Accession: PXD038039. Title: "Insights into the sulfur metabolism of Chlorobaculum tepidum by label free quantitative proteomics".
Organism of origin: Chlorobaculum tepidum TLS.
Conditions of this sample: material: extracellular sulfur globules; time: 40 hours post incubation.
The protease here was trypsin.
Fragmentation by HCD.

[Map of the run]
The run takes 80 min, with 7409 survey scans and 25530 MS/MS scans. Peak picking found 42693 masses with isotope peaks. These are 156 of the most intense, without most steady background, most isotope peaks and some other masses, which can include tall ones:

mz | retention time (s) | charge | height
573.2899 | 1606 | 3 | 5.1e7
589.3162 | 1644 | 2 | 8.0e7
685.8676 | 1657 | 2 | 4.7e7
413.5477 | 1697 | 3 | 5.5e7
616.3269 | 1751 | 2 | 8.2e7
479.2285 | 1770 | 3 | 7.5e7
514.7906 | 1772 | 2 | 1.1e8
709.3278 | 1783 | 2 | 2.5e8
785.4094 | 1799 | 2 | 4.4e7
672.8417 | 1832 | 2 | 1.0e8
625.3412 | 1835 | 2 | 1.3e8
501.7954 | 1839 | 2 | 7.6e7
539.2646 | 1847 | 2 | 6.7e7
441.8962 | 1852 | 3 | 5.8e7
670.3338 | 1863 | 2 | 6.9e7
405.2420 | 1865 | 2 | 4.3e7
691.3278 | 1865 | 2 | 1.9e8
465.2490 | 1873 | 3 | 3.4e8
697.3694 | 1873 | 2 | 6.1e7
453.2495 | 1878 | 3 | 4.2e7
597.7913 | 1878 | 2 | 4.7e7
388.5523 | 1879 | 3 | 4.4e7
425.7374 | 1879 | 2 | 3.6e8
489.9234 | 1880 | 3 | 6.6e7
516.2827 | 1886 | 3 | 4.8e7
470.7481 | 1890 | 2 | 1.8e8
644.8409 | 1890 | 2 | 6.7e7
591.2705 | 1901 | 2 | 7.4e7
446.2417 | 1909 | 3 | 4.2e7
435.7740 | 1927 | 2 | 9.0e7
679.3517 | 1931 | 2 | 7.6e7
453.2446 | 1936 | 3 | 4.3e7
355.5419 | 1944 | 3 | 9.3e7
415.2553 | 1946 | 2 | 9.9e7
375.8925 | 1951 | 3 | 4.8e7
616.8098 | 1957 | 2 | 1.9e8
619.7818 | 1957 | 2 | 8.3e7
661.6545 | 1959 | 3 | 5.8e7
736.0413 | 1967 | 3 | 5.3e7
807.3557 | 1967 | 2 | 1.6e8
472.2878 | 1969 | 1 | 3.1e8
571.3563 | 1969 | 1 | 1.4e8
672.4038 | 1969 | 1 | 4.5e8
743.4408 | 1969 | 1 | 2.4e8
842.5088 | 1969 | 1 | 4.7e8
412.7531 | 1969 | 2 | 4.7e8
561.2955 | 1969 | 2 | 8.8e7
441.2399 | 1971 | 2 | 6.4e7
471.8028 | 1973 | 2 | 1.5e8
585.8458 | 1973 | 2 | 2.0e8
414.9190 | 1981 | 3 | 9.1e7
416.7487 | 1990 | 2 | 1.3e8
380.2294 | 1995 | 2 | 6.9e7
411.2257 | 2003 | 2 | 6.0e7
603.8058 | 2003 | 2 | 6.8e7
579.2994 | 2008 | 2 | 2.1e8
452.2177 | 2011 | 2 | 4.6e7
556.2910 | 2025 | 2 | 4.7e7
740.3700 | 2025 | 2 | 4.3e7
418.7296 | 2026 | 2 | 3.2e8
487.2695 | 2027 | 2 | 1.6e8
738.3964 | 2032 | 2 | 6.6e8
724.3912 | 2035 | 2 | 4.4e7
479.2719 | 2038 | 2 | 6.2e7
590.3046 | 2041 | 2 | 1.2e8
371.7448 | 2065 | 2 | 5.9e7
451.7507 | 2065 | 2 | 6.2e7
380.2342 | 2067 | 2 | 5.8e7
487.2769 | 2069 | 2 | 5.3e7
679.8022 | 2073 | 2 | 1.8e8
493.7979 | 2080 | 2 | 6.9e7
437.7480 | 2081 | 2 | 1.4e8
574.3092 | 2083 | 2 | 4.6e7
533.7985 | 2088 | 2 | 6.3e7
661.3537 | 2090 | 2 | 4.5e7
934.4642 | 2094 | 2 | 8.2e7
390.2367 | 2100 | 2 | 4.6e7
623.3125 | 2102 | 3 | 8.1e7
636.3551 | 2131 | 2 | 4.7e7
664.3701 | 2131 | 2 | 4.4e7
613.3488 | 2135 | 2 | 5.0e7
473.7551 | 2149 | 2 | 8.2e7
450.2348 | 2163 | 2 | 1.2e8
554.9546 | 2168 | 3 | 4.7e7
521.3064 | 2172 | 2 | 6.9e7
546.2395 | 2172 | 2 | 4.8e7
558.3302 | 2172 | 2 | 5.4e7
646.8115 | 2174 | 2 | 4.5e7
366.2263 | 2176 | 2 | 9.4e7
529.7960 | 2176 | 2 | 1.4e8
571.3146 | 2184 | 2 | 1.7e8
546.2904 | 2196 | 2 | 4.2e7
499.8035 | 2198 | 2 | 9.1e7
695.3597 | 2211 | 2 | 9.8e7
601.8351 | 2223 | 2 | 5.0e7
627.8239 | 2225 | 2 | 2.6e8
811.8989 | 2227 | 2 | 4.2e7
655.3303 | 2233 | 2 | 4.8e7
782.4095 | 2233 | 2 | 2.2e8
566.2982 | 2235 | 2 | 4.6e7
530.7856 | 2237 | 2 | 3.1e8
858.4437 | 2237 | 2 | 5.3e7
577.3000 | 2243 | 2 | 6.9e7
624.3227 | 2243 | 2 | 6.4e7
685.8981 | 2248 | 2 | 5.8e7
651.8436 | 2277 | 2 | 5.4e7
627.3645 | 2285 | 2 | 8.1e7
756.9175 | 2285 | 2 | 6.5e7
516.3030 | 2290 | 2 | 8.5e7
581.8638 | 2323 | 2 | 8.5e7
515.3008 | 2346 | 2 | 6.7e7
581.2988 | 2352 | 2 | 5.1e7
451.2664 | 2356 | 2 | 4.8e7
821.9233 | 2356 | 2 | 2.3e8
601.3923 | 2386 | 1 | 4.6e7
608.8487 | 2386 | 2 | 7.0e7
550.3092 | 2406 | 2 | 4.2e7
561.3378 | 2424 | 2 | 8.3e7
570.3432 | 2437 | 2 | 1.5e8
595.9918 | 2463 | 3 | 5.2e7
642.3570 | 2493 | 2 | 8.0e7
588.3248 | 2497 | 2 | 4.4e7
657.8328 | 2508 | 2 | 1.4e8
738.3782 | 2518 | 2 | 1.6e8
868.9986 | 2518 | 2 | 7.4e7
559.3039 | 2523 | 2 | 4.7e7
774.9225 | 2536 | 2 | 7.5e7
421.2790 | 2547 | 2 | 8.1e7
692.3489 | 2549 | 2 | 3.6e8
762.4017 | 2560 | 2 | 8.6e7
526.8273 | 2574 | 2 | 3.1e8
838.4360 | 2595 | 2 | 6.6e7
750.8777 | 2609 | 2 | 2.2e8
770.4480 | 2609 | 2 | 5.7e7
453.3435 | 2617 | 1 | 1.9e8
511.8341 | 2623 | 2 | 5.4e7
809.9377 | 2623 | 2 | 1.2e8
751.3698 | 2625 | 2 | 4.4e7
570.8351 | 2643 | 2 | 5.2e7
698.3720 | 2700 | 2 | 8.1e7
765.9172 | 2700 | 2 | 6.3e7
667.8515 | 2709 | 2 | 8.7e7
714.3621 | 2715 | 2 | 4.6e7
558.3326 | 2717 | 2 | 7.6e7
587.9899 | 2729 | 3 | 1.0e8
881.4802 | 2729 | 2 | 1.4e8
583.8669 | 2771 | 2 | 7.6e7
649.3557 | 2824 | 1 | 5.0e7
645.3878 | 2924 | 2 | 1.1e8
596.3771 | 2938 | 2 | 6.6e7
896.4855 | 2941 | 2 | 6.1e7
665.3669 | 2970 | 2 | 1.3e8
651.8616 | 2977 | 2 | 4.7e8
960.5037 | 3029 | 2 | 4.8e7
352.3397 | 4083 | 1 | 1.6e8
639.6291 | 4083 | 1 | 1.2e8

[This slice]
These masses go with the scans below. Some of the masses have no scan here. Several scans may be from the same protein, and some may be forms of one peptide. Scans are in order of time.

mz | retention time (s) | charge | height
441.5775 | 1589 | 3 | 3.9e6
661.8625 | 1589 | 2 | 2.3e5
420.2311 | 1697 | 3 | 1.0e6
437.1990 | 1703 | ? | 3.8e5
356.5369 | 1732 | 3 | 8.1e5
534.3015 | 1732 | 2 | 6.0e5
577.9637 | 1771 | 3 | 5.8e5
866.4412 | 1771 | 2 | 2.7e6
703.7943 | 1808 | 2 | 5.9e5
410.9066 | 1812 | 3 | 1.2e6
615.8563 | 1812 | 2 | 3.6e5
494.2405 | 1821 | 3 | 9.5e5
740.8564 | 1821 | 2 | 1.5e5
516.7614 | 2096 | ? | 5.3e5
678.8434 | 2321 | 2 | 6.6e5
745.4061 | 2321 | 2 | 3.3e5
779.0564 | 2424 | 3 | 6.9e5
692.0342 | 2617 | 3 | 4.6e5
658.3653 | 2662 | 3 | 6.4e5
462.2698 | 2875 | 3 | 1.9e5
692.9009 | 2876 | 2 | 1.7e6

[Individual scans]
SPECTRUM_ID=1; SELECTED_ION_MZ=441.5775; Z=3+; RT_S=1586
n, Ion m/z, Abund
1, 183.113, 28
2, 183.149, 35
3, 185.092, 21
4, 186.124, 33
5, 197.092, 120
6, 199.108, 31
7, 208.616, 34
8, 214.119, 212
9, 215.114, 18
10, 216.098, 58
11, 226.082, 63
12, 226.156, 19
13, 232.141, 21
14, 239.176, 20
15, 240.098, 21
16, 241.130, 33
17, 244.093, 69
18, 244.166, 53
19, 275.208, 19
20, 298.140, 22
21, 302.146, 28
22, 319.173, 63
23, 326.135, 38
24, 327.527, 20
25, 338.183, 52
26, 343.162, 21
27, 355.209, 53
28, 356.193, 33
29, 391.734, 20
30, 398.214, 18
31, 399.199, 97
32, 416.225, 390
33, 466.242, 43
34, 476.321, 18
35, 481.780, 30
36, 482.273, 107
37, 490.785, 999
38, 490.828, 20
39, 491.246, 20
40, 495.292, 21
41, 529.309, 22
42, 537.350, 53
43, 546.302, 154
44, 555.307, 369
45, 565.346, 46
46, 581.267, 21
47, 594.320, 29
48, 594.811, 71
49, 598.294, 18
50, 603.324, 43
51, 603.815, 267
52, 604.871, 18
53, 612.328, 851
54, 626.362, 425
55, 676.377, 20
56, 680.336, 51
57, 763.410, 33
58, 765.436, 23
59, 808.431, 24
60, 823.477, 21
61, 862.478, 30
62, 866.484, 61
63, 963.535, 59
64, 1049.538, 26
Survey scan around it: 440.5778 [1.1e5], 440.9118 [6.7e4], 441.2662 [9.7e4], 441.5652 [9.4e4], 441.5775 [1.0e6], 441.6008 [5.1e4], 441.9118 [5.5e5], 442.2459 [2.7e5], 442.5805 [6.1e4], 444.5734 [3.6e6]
Best match: VNEPTRPIPSGR [near certain]
Protein: Bacteriochlorophyll c synthase (bchK, Q8KB06)
Fragment ions:
y2: 232.141
y3: 319.173
y4: 416.225
y4^2: 208.616
y5: 529.309
y6: 626.362
y7^2: 391.734
y9^2: 490.785
y9^3: 327.527
y10^2: 555.307
y11^2: 612.328
b2: 214.119
b3: 343.162
b10^2: 546.302
y2-NH3: 215.114
y3-NH3: 302.146
y4-H2O: 398.214
y4-NH3: 399.199
y7-NH3: 765.436
y8-NH3: 866.484
y9-NH3: 963.535
y9-H2O^2: 481.780
y9-NH3^2: 482.273
y11-H2O^2: 603.324
y11-NH3^2: 603.815
b2-NH3: 197.092
b3-NH3: 326.135
b6-NH3: 680.336
a2: 186.124
int(PS): 185.092
int(PT): 199.108
int(NE-CO): 216.098
int(NE-H2O): 226.082
int(NE): 244.093
int(PTR): 355.209
int(PTRPI): 565.346

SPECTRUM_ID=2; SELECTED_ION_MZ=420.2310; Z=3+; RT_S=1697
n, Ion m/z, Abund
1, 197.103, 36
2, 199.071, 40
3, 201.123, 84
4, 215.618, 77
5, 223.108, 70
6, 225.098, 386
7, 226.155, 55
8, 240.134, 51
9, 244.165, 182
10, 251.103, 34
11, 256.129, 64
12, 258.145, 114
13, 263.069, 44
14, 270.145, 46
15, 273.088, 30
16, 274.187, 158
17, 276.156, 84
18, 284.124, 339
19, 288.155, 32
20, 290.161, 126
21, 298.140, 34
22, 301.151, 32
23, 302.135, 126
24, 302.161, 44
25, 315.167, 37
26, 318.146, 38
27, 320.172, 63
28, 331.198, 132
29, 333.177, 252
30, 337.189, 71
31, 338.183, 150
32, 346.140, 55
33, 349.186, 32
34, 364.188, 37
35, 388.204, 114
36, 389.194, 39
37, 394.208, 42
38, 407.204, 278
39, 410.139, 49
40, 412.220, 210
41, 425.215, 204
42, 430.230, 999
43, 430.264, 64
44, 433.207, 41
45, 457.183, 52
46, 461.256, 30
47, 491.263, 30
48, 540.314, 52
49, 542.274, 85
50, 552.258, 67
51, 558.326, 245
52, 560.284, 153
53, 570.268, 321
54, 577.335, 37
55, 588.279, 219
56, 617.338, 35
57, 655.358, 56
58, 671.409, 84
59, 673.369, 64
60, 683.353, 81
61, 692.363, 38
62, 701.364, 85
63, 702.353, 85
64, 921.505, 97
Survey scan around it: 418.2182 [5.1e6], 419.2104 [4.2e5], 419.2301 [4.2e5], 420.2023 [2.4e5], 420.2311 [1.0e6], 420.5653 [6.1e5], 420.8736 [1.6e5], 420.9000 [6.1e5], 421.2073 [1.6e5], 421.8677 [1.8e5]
Best match: HSLSYIKPGEK [near certain]
Protein: Ferredoxin--NADP reductase (CT1512, Q8KCB2)
Fragment ions:
y2: 276.156
y3: 333.177
y4: 430.230
y4^2: 215.618
y5: 558.326
y6: 671.409
y8: 921.505
y8^2: 461.256
b2: 225.098
b3: 338.183
b4: 425.215
b5: 588.279
b6: 701.364
y2-H2O: 258.145
y3-H2O: 315.167
y4-H2O: 412.220
y5-H2O: 540.314
b3-H2O: 320.172
b4-H2O: 407.204
b5-H2O: 570.268
b6-H2O: 683.353
a2: 197.103
a5: 560.284
a6: 673.369
int(SL): 201.123
int(SY-CO): 223.108
int(KP): 226.155
int(SY): 251.103
int(SLS-H2O): 270.145
int(PGE): 284.124
int(SLS): 288.155
int(LSY): 364.188

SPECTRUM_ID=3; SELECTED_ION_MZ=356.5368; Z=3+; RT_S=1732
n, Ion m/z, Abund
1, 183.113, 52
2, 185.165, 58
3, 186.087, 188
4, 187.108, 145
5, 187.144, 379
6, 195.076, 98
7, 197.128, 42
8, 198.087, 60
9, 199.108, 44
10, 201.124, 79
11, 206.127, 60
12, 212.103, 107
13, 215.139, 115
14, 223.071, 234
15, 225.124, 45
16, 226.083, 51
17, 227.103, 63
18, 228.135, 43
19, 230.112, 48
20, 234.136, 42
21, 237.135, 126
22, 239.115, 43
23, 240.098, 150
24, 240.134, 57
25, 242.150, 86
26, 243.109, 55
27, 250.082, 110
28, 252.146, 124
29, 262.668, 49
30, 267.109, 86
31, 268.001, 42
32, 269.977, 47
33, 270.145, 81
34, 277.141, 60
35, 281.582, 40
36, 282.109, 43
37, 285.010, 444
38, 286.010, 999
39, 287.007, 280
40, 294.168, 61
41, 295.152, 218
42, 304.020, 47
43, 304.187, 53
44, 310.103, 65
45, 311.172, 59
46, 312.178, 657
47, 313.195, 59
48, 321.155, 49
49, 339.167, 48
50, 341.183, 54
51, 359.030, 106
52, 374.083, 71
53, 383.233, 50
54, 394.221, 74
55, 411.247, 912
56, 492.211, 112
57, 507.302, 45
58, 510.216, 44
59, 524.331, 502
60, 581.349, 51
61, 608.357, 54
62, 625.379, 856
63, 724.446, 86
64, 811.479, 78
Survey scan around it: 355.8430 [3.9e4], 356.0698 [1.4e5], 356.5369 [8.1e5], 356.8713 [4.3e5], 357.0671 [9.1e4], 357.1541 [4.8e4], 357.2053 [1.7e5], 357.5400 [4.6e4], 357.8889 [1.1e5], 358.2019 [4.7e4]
Best match: NAASVTLVHR [near certain]
Protein: Ferredoxin--NADP reductase (CT1512, Q8KCB2)
Fragment ions:
y2: 312.178
y3: 411.247
y3^2: 206.127
y4: 524.331
y4^2: 262.668
y5: 625.379
y5^2: 313.195
y6: 724.446
y7: 811.479
b2: 186.087
y2-H2O: 294.168
y2-NH3: 295.152
y3-NH3: 394.221
y4-NH3: 507.302
y5-NH3: 608.357
y5-H2O^2: 304.187
b3-H2O: 239.115
b3-NH3: 240.098
int(VT-H2O): 183.113
int(SV): 187.108
int(TL-CO): 187.144
int(TL-H2O): 197.128
int(VT): 201.124
int(AAS-H2O): 212.103
int(TL): 215.139
int(AAS): 230.112
int(VH): 237.135

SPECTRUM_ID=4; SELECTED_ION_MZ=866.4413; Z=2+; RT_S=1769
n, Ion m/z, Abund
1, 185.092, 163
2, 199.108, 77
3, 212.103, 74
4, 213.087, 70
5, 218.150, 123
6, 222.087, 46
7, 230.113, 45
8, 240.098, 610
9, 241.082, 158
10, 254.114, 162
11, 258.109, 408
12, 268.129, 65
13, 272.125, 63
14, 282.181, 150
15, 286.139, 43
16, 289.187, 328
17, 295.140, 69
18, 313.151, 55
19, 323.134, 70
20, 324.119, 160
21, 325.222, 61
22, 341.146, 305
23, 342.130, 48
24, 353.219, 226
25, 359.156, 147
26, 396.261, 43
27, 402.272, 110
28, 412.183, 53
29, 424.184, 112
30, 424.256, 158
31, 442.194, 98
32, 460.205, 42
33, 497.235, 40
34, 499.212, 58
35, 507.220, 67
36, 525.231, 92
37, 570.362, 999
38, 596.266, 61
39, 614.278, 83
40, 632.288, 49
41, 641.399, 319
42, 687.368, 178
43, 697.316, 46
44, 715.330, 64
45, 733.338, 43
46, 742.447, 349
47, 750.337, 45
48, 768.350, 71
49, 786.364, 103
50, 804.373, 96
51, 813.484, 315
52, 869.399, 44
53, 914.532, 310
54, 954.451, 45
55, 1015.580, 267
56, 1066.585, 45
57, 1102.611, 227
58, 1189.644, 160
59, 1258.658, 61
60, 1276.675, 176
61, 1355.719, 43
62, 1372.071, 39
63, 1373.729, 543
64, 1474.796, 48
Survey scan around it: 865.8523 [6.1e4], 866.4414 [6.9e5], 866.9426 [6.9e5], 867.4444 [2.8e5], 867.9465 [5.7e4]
Best match: EQTPSSSTTATAPAIAAK [near certain]
Protein: Multidrug resistance protein MdtA-like C-terminal permuted SH3 domain-containing protein (CT2048, Q8KAV3)
Fragment ions:
y2: 218.150
y3: 289.187
y4: 402.272
y6: 570.362
y7: 641.399
y8: 742.447
y9: 813.484
y10: 914.532
y11: 1015.580
y12: 1102.611
y13: 1189.644
y14: 1276.675
y15: 1373.729
y15^2: 687.368
b2: 258.109
b3: 359.156
y14-H2O: 1258.658
y15-H2O: 1355.719
b2-H2O: 240.098
b2-NH3: 241.082
b3-H2O: 341.146
b3-NH3: 342.130
b5-H2O: 525.231
a2: 230.113
int(PS): 185.092
int(TP): 199.108
int(PSS-H2O): 254.114
int(TPS-H2O): 268.129
int(PSS): 272.125
int(PAI): 282.181
int(TPS): 286.139
int(APAI): 353.219
int(PAIAA): 424.256
int(PSSST): 460.205

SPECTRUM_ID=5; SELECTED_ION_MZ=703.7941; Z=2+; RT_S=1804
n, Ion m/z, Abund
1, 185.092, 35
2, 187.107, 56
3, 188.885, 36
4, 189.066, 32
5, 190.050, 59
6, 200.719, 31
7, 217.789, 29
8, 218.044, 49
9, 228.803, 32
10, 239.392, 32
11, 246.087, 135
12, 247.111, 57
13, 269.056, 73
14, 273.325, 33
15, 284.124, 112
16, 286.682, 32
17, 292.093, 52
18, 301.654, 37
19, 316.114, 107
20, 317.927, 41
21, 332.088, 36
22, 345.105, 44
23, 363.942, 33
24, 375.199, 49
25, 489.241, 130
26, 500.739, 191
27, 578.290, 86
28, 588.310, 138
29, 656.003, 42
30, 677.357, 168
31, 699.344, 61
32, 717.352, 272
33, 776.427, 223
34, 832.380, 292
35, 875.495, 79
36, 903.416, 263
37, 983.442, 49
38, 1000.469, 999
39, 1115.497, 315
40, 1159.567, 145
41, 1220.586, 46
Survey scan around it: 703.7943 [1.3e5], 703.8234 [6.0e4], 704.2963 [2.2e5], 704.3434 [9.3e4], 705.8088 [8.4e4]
Best match: unidentified

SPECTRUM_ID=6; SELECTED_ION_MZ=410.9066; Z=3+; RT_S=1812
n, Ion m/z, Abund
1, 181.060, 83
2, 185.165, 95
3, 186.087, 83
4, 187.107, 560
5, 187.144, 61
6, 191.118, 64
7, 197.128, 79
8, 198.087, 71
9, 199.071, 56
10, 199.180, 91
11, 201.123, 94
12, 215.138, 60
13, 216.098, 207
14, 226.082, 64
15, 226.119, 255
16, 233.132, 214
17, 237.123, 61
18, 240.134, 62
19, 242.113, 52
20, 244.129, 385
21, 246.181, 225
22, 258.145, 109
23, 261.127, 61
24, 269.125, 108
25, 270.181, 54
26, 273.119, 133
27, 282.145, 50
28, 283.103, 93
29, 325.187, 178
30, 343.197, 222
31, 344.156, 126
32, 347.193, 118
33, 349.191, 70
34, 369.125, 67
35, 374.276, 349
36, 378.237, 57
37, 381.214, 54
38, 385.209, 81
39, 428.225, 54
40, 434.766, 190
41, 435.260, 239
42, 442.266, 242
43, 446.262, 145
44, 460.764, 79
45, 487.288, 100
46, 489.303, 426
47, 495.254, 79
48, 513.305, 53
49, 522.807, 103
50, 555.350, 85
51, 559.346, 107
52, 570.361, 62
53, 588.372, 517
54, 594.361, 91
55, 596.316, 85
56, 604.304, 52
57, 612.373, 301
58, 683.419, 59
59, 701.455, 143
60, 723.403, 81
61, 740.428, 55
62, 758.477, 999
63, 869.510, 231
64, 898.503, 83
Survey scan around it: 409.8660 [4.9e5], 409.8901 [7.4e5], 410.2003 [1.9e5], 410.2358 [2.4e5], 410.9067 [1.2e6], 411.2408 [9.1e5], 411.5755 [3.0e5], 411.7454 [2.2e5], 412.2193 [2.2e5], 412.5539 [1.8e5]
Best match: SVASQGLVDKVK [near certain]
Protein: Bacteriochlorophyll c synthase (bchK, Q8KB06)
Fragment ions:
y2: 246.181
y3: 374.276
y4: 489.303
y5: 588.372
y6: 701.455
y7: 758.477
y9^2: 487.288
y10^2: 522.807
b2: 187.107
b3: 258.145
y5-H2O: 570.361
y8-NH3: 869.510
y8-H2O^2: 434.766
y8-NH3^2: 435.260
b3-H2O: 240.134
int(QG): 186.087
int(SQ-H2O): 198.087
int(SQ): 216.098
int(DK): 244.129
int(GLV): 270.181
int(SQG): 273.119
int(VDK): 343.197
int(ASQG): 344.156
int(GLVD): 385.209
int(VDKV): 442.266

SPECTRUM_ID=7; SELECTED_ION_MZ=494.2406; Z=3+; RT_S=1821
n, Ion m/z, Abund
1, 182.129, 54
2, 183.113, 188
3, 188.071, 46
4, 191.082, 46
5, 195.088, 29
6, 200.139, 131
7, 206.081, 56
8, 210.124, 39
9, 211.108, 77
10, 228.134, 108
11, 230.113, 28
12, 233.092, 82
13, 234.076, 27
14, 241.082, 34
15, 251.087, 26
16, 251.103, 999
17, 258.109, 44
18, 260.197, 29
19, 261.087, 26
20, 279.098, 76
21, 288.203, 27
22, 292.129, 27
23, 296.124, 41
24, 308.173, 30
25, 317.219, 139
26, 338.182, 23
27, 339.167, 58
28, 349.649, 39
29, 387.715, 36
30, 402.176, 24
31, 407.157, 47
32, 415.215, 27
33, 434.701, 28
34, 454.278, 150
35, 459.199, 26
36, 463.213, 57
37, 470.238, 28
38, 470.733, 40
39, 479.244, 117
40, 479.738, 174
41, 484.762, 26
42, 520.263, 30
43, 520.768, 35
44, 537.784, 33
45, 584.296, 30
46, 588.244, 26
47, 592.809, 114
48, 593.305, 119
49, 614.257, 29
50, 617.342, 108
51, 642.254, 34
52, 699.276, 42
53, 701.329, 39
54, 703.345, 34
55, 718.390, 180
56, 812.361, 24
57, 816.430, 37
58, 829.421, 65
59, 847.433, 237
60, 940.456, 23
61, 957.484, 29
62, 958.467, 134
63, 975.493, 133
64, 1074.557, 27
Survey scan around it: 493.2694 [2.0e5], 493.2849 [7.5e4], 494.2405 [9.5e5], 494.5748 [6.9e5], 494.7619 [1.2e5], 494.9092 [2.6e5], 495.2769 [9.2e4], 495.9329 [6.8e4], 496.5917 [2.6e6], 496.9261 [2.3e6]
Best match: DYQVQETYHGIK [near certain]
Protein: NADH-quinone oxidoreductase subunit C (ndhJ, Q8KEC1)
Fragment ions:
y2: 260.197
y3: 317.219
y4: 454.278
y5: 617.342
y6: 718.390
y7: 847.433
y8: 975.493
y9: 1074.557
y9^2: 537.784
b2: 279.098
b3: 407.157
y7-H2O: 829.421
y7-H2O^2: 415.215
y8-H2O: 957.484
y8-NH3: 958.467
y8-H2O^2: 479.244
y8-NH3^2: 479.738
y10-H2O^2: 592.809
y10-NH3^2: 593.305
b2-H2O: 261.087
a2: 251.103
int(HG): 195.088
int(QV-CO): 200.139
int(QV): 228.134
int(QE-CO): 230.113
int(QE): 258.109
int(YQ): 292.129
int(HGI): 308.173
int(TYH): 402.176
int(TYHG): 459.199

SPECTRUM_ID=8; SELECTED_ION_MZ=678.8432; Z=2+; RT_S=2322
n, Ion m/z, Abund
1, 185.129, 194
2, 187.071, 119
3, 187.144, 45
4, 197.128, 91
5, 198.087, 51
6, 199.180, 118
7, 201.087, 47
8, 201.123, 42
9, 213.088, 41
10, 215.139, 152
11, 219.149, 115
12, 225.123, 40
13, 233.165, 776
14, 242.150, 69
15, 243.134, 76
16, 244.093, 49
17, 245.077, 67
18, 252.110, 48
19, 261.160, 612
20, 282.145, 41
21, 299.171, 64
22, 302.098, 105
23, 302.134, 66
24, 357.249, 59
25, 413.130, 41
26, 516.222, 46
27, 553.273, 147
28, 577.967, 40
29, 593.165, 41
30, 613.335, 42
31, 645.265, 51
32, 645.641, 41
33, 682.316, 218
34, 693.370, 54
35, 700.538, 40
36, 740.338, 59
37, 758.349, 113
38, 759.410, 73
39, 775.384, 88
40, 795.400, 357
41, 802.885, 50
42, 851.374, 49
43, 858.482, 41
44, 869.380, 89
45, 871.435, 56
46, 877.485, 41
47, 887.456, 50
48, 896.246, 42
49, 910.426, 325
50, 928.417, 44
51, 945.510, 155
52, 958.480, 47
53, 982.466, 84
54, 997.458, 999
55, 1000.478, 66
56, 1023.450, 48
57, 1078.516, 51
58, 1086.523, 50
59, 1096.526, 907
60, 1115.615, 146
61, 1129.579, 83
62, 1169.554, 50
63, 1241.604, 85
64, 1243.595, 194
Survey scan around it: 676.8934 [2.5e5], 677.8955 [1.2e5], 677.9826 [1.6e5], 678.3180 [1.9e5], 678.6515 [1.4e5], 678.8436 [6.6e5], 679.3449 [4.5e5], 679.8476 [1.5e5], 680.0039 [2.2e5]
Best match: IFVSDIEQSYR [near certain]
Protein: P-II family protein (CT0499, Q8KF33)
Fragment ions:
y4: 553.273
y5: 682.316
y6: 795.400
y7: 910.426
y8: 997.458
y9: 1096.526
y10: 1243.595
b2: 261.160
y9-H2O: 1078.516
a2: 233.165
int(IE-CO): 215.139
int(IE-H2O): 225.123
int(IE): 243.134
int(VSD): 302.134
Probably co-isolated: LQGLSVGSNVLNR [z=2] - b2 242.150, b3 299.171, y7 759.410, y8 858.482, y9 945.510, y11 1115.615

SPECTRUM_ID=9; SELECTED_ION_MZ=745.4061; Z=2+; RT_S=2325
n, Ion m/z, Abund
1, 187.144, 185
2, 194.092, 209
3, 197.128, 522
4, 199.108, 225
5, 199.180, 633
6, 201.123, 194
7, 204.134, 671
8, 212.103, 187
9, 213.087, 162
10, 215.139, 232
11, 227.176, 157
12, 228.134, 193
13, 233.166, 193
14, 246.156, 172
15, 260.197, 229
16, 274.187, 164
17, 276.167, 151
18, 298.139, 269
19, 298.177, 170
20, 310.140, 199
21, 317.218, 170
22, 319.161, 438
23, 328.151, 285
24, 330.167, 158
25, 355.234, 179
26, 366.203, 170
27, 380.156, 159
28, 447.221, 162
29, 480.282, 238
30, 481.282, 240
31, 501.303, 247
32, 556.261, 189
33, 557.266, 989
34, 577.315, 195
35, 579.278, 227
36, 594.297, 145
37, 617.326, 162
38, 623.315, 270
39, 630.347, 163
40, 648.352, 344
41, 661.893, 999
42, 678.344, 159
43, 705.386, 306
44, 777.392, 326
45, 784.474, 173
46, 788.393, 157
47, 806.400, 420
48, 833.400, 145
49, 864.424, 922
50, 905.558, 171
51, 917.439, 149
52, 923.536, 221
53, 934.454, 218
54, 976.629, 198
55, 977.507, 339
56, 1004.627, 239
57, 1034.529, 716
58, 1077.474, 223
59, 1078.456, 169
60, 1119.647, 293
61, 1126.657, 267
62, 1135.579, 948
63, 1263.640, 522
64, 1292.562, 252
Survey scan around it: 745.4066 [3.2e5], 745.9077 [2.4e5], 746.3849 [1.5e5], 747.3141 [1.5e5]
Best match: IIQTGLSEATMAVR [near certain]
Protein: Ferredoxin--NADP reductase (CT1512, Q8KCB2)
Fragment ions:
y2: 274.187
y5: 577.315
y6: 648.352
y7: 777.392
y8: 864.424
y9: 977.507
y10: 1034.529
y11: 1135.579
y12: 1263.640
b2: 227.176
b3: 355.234
y12-H2O^2: 623.315
a2: 199.180
int(LSE): 330.167

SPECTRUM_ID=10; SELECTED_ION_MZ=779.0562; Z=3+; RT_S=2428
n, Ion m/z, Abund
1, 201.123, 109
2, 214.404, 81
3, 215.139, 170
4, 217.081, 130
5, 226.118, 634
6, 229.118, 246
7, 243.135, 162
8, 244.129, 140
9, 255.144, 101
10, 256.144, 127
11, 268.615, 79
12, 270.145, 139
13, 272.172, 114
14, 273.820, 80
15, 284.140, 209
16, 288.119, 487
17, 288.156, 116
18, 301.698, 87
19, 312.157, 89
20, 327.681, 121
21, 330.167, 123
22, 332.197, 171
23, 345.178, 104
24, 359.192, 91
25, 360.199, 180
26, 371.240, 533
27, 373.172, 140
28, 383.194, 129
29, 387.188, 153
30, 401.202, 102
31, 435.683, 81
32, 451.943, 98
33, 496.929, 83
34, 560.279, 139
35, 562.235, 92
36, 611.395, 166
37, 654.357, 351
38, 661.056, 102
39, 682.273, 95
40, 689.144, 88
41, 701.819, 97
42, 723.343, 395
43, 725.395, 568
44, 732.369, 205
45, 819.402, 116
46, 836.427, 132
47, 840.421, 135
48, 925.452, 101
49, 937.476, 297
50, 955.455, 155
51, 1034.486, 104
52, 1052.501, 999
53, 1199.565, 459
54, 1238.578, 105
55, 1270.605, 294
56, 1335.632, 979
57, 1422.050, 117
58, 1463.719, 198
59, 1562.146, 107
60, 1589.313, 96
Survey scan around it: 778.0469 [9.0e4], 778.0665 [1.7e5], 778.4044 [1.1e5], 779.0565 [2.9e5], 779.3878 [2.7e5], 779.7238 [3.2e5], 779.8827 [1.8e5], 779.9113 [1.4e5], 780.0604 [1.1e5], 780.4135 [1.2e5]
Best match: GSVEITDAVKPWPDDAPADVPR [near certain]
Protein: Uncharacterized protein (CT0059, Q8KGA9)
Fragment ions:
y2: 272.172
y3: 371.240
y6: 654.357
y6^2: 327.681
y7: 725.395
y8: 840.421
y9: 955.455
y10: 1052.501
y11: 1238.578
y12: 1335.632
y13: 1463.719
y13^2: 732.369
b3: 244.129
b4: 373.172
b18^2: 925.452
y2-NH3: 255.144
y10-H2O: 1034.486
b3-H2O: 226.118
a4: 345.178
int(VE-CO): 201.123
int(IT): 215.139
int(TD): 217.081
int(VE): 229.118
int(EI): 243.135
int(PW-CO): 256.144
int(PW): 284.140
int(TDA): 288.119
int(DVP): 312.157
int(ITD): 330.167
int(PADV): 383.194
int(TDAV): 387.188
int(ITDA): 401.202

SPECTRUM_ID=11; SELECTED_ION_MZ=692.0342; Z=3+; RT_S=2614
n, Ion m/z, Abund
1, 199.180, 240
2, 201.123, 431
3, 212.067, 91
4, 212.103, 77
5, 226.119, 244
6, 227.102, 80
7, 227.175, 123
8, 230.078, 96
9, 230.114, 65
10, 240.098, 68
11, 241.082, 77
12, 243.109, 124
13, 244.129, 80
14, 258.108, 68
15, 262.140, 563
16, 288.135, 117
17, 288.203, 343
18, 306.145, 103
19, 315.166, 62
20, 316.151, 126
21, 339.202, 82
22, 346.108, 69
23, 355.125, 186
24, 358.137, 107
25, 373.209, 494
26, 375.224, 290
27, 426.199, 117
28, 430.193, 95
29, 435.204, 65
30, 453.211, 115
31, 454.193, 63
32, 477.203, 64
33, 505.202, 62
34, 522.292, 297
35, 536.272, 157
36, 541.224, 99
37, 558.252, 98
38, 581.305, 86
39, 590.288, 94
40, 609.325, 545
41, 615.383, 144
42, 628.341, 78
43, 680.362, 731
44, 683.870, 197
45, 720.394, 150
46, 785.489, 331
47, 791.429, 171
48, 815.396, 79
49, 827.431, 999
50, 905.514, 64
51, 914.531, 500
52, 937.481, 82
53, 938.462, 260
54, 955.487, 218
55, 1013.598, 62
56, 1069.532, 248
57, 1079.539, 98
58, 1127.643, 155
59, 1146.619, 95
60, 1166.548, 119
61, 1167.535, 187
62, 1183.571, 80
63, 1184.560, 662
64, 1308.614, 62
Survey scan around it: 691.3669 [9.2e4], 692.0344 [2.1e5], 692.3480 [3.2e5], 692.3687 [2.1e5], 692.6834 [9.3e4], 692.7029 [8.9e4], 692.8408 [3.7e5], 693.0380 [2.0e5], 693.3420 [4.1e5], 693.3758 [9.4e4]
Best match: IIESM(ox)PQLGGQLAALYPEK [very likely]
Protein: Ferredoxin--NADP reductase (CT1512, Q8KCB2)
Fragment ions:
y3: 373.209
y4: 536.272
y6: 720.394
y7: 791.429
y11: 1146.619
b2: 227.175
b5: 590.288
b7: 815.396
a2: 199.180
Probably co-isolated: SLNNQFASFIDK [z=2] - b2 201.123, y2 262.140, b3 315.166, y3 375.224, y4 522.292, y5 609.325, y6 680.362, y7 827.431, y8 955.487, y9 1069.532, y10 1183.571

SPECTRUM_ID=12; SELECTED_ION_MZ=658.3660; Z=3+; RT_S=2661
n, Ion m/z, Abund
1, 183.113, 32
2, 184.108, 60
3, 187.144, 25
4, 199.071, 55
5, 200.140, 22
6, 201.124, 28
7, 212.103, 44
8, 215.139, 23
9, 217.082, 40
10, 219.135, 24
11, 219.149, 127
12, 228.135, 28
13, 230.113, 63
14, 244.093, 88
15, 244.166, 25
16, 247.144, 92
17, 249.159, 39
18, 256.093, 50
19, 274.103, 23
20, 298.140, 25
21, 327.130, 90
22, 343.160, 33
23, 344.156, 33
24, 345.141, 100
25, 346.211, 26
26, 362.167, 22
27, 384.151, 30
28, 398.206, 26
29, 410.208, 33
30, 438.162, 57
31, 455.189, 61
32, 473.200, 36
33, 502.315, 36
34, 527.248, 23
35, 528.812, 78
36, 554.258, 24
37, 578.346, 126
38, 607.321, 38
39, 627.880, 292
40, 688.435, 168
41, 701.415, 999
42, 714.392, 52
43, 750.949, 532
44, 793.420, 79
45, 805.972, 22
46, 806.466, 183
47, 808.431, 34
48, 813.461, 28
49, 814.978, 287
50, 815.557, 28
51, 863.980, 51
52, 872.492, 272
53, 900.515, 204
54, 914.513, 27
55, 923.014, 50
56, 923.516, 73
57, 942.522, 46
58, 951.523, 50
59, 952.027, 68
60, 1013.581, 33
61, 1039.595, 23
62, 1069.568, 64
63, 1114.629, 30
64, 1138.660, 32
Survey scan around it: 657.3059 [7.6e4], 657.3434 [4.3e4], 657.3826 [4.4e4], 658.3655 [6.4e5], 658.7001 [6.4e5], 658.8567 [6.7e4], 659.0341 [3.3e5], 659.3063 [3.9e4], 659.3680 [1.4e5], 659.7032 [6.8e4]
Best match: AGTDQVFVVRPDSIVTLR [near certain]
Protein: Multidrug resistance protein MdtA-like C-terminal permuted SH3 domain-containing protein (CT2048, Q8KAV3)
Fragment ions:
y6: 688.435
y8: 900.515
y9^2: 528.812
y10^2: 578.346
y11^2: 627.880
y12^2: 701.415
y13^2: 750.949
y14^2: 814.978
y15^2: 872.492
y16^2: 923.014
y17^2: 951.523
b3: 230.113
b4: 345.141
b5: 473.200
y9-NH3: 1039.595
y10-NH3: 1138.660
y14-H2O^2: 805.972
y14-NH3^2: 806.466
y15-NH3^2: 863.980
y17-H2O^2: 942.522
b3-H2O: 212.103
b4-H2O: 327.130
b5-H2O: 455.189
b6-H2O: 554.258
int(SI-H2O): 183.113
int(TL-CO): 187.144
int(TD-H2O): 199.071
int(QV-CO): 200.140
int(SI): 201.124
int(TL): 215.139
int(TD): 217.082
int(VF-CO): 219.149
int(QV): 228.135
int(DQ): 244.093
int(VF): 247.144
int(GTD-H2O): 256.093
int(GTD): 274.103
int(DQV): 343.160
int(VFV): 346.211
int(FVVR): 502.315
y16^2 M+1: 923.516
y17^2 M+1: 952.027

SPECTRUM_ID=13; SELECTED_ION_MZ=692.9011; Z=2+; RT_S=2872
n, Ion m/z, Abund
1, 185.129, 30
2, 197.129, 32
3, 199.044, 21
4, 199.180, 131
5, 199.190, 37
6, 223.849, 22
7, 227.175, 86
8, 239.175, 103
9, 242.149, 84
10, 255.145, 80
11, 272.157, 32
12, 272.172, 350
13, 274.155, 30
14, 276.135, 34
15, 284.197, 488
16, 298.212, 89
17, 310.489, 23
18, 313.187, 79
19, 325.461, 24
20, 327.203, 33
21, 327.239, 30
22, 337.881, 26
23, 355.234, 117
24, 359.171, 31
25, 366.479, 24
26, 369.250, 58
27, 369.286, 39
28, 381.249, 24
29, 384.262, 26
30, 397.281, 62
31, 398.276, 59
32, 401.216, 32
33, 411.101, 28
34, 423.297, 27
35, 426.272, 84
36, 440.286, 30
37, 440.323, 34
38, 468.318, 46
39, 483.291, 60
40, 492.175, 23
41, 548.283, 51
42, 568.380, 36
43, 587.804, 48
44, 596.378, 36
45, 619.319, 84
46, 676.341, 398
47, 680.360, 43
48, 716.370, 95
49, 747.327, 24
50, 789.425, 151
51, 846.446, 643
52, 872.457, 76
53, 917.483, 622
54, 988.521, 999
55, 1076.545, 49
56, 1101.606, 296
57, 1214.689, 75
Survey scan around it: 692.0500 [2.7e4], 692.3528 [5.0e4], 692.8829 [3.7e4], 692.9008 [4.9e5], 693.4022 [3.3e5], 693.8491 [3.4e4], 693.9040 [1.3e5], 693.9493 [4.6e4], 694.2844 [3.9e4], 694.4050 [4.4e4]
Best match: AVLIAAGLGAFEPR [near certain]
Protein: Ferredoxin--NADP reductase (CT1512, Q8KCB2)
Fragment ions:
y2: 272.172
y3: 401.216
y4: 548.283
y5: 619.319
y6: 676.341
y7: 789.425
y8: 846.446
y9: 917.483
y10: 988.521
y11: 1101.606
y12: 1214.689
b3: 284.197
b4: 397.281
b5: 468.318
b7: 596.378
y2-NH3: 255.145
a4: 369.286
a5: 440.323
a7: 568.380
int(IA): 185.129
int(LI-CO): 199.180
int(LI): 227.175
int(AGL): 242.149
int(GAF): 276.135
int(LIA): 298.212
int(IAAG): 313.187
int(LIAA): 369.250

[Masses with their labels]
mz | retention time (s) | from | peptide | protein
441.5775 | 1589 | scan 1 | VNEPTRPIPSGR | bchK
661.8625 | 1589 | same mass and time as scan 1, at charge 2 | VNEPTRPIPSGR | bchK
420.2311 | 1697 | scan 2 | HSLSYIKPGEK | CT1512
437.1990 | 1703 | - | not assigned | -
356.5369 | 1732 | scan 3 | NAASVTLVHR | CT1512
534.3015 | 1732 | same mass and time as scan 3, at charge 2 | NAASVTLVHR | CT1512
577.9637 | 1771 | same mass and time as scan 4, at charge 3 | EQTPSSSTTATAPAIAAK | Multidrug resistance protein MdtA-like C-terminal permuted SH3 domain-containing protein (Q8KAV3)
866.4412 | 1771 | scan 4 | EQTPSSSTTATAPAIAAK | Multidrug resistance protein MdtA-like C-terminal permuted SH3 domain-containing protein (Q8KAV3)
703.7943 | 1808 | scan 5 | not assigned | -
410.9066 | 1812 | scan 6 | SVASQGLVDKVK | bchK
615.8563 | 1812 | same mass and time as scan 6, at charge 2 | SVASQGLVDKVK | bchK
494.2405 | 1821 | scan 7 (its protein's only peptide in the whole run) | DYQVQETYHGIK | ndhJ (rests on one peptide)
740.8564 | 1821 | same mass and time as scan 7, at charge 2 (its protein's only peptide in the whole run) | DYQVQETYHGIK | ndhJ (rests on one peptide)
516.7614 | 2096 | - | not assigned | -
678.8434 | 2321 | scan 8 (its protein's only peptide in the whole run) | IFVSDIEQSYR | P-II family protein (Q8KF33) (rests on one peptide)
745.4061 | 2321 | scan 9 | IIQTGLSEATMAVR | CT1512
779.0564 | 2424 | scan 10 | GSVEITDAVKPWPDDAPADVPR | Uncharacterized protein (Q8KGA9)
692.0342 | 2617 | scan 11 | IIESM(ox)PQLGGQLAALYPEK | CT1512
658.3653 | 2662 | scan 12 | AGTDQVFVVRPDSIVTLR | Multidrug resistance protein MdtA-like C-terminal permuted SH3 domain-containing protein (Q8KAV3)
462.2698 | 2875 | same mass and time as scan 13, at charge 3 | AVLIAAGLGAFEPR | CT1512
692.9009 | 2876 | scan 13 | AVLIAAGLGAFEPR | CT1512

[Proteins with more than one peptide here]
- Scans 1 and 6: 2 peptides of Bacteriochlorophyll c synthase (bchK, Q8KB06). These scans cover residues 29-40 and 107-118 of its 358 residues.
- Scans 2, 3, 9, 11 and 13: 5 peptides of Ferredoxin--NADP reductase (CT1512, Q8KCB2). These scans cover residues 42-60, 122-135, 185-194 and 308-332 of its 360 residues.
- Scans 4 and 12: 2 peptides of Multidrug resistance protein MdtA-like C-terminal permuted SH3 domain-containing protein (CT2048, Q8KAV3). These scans cover residues 57-74 and 101-118 of its 172 residues.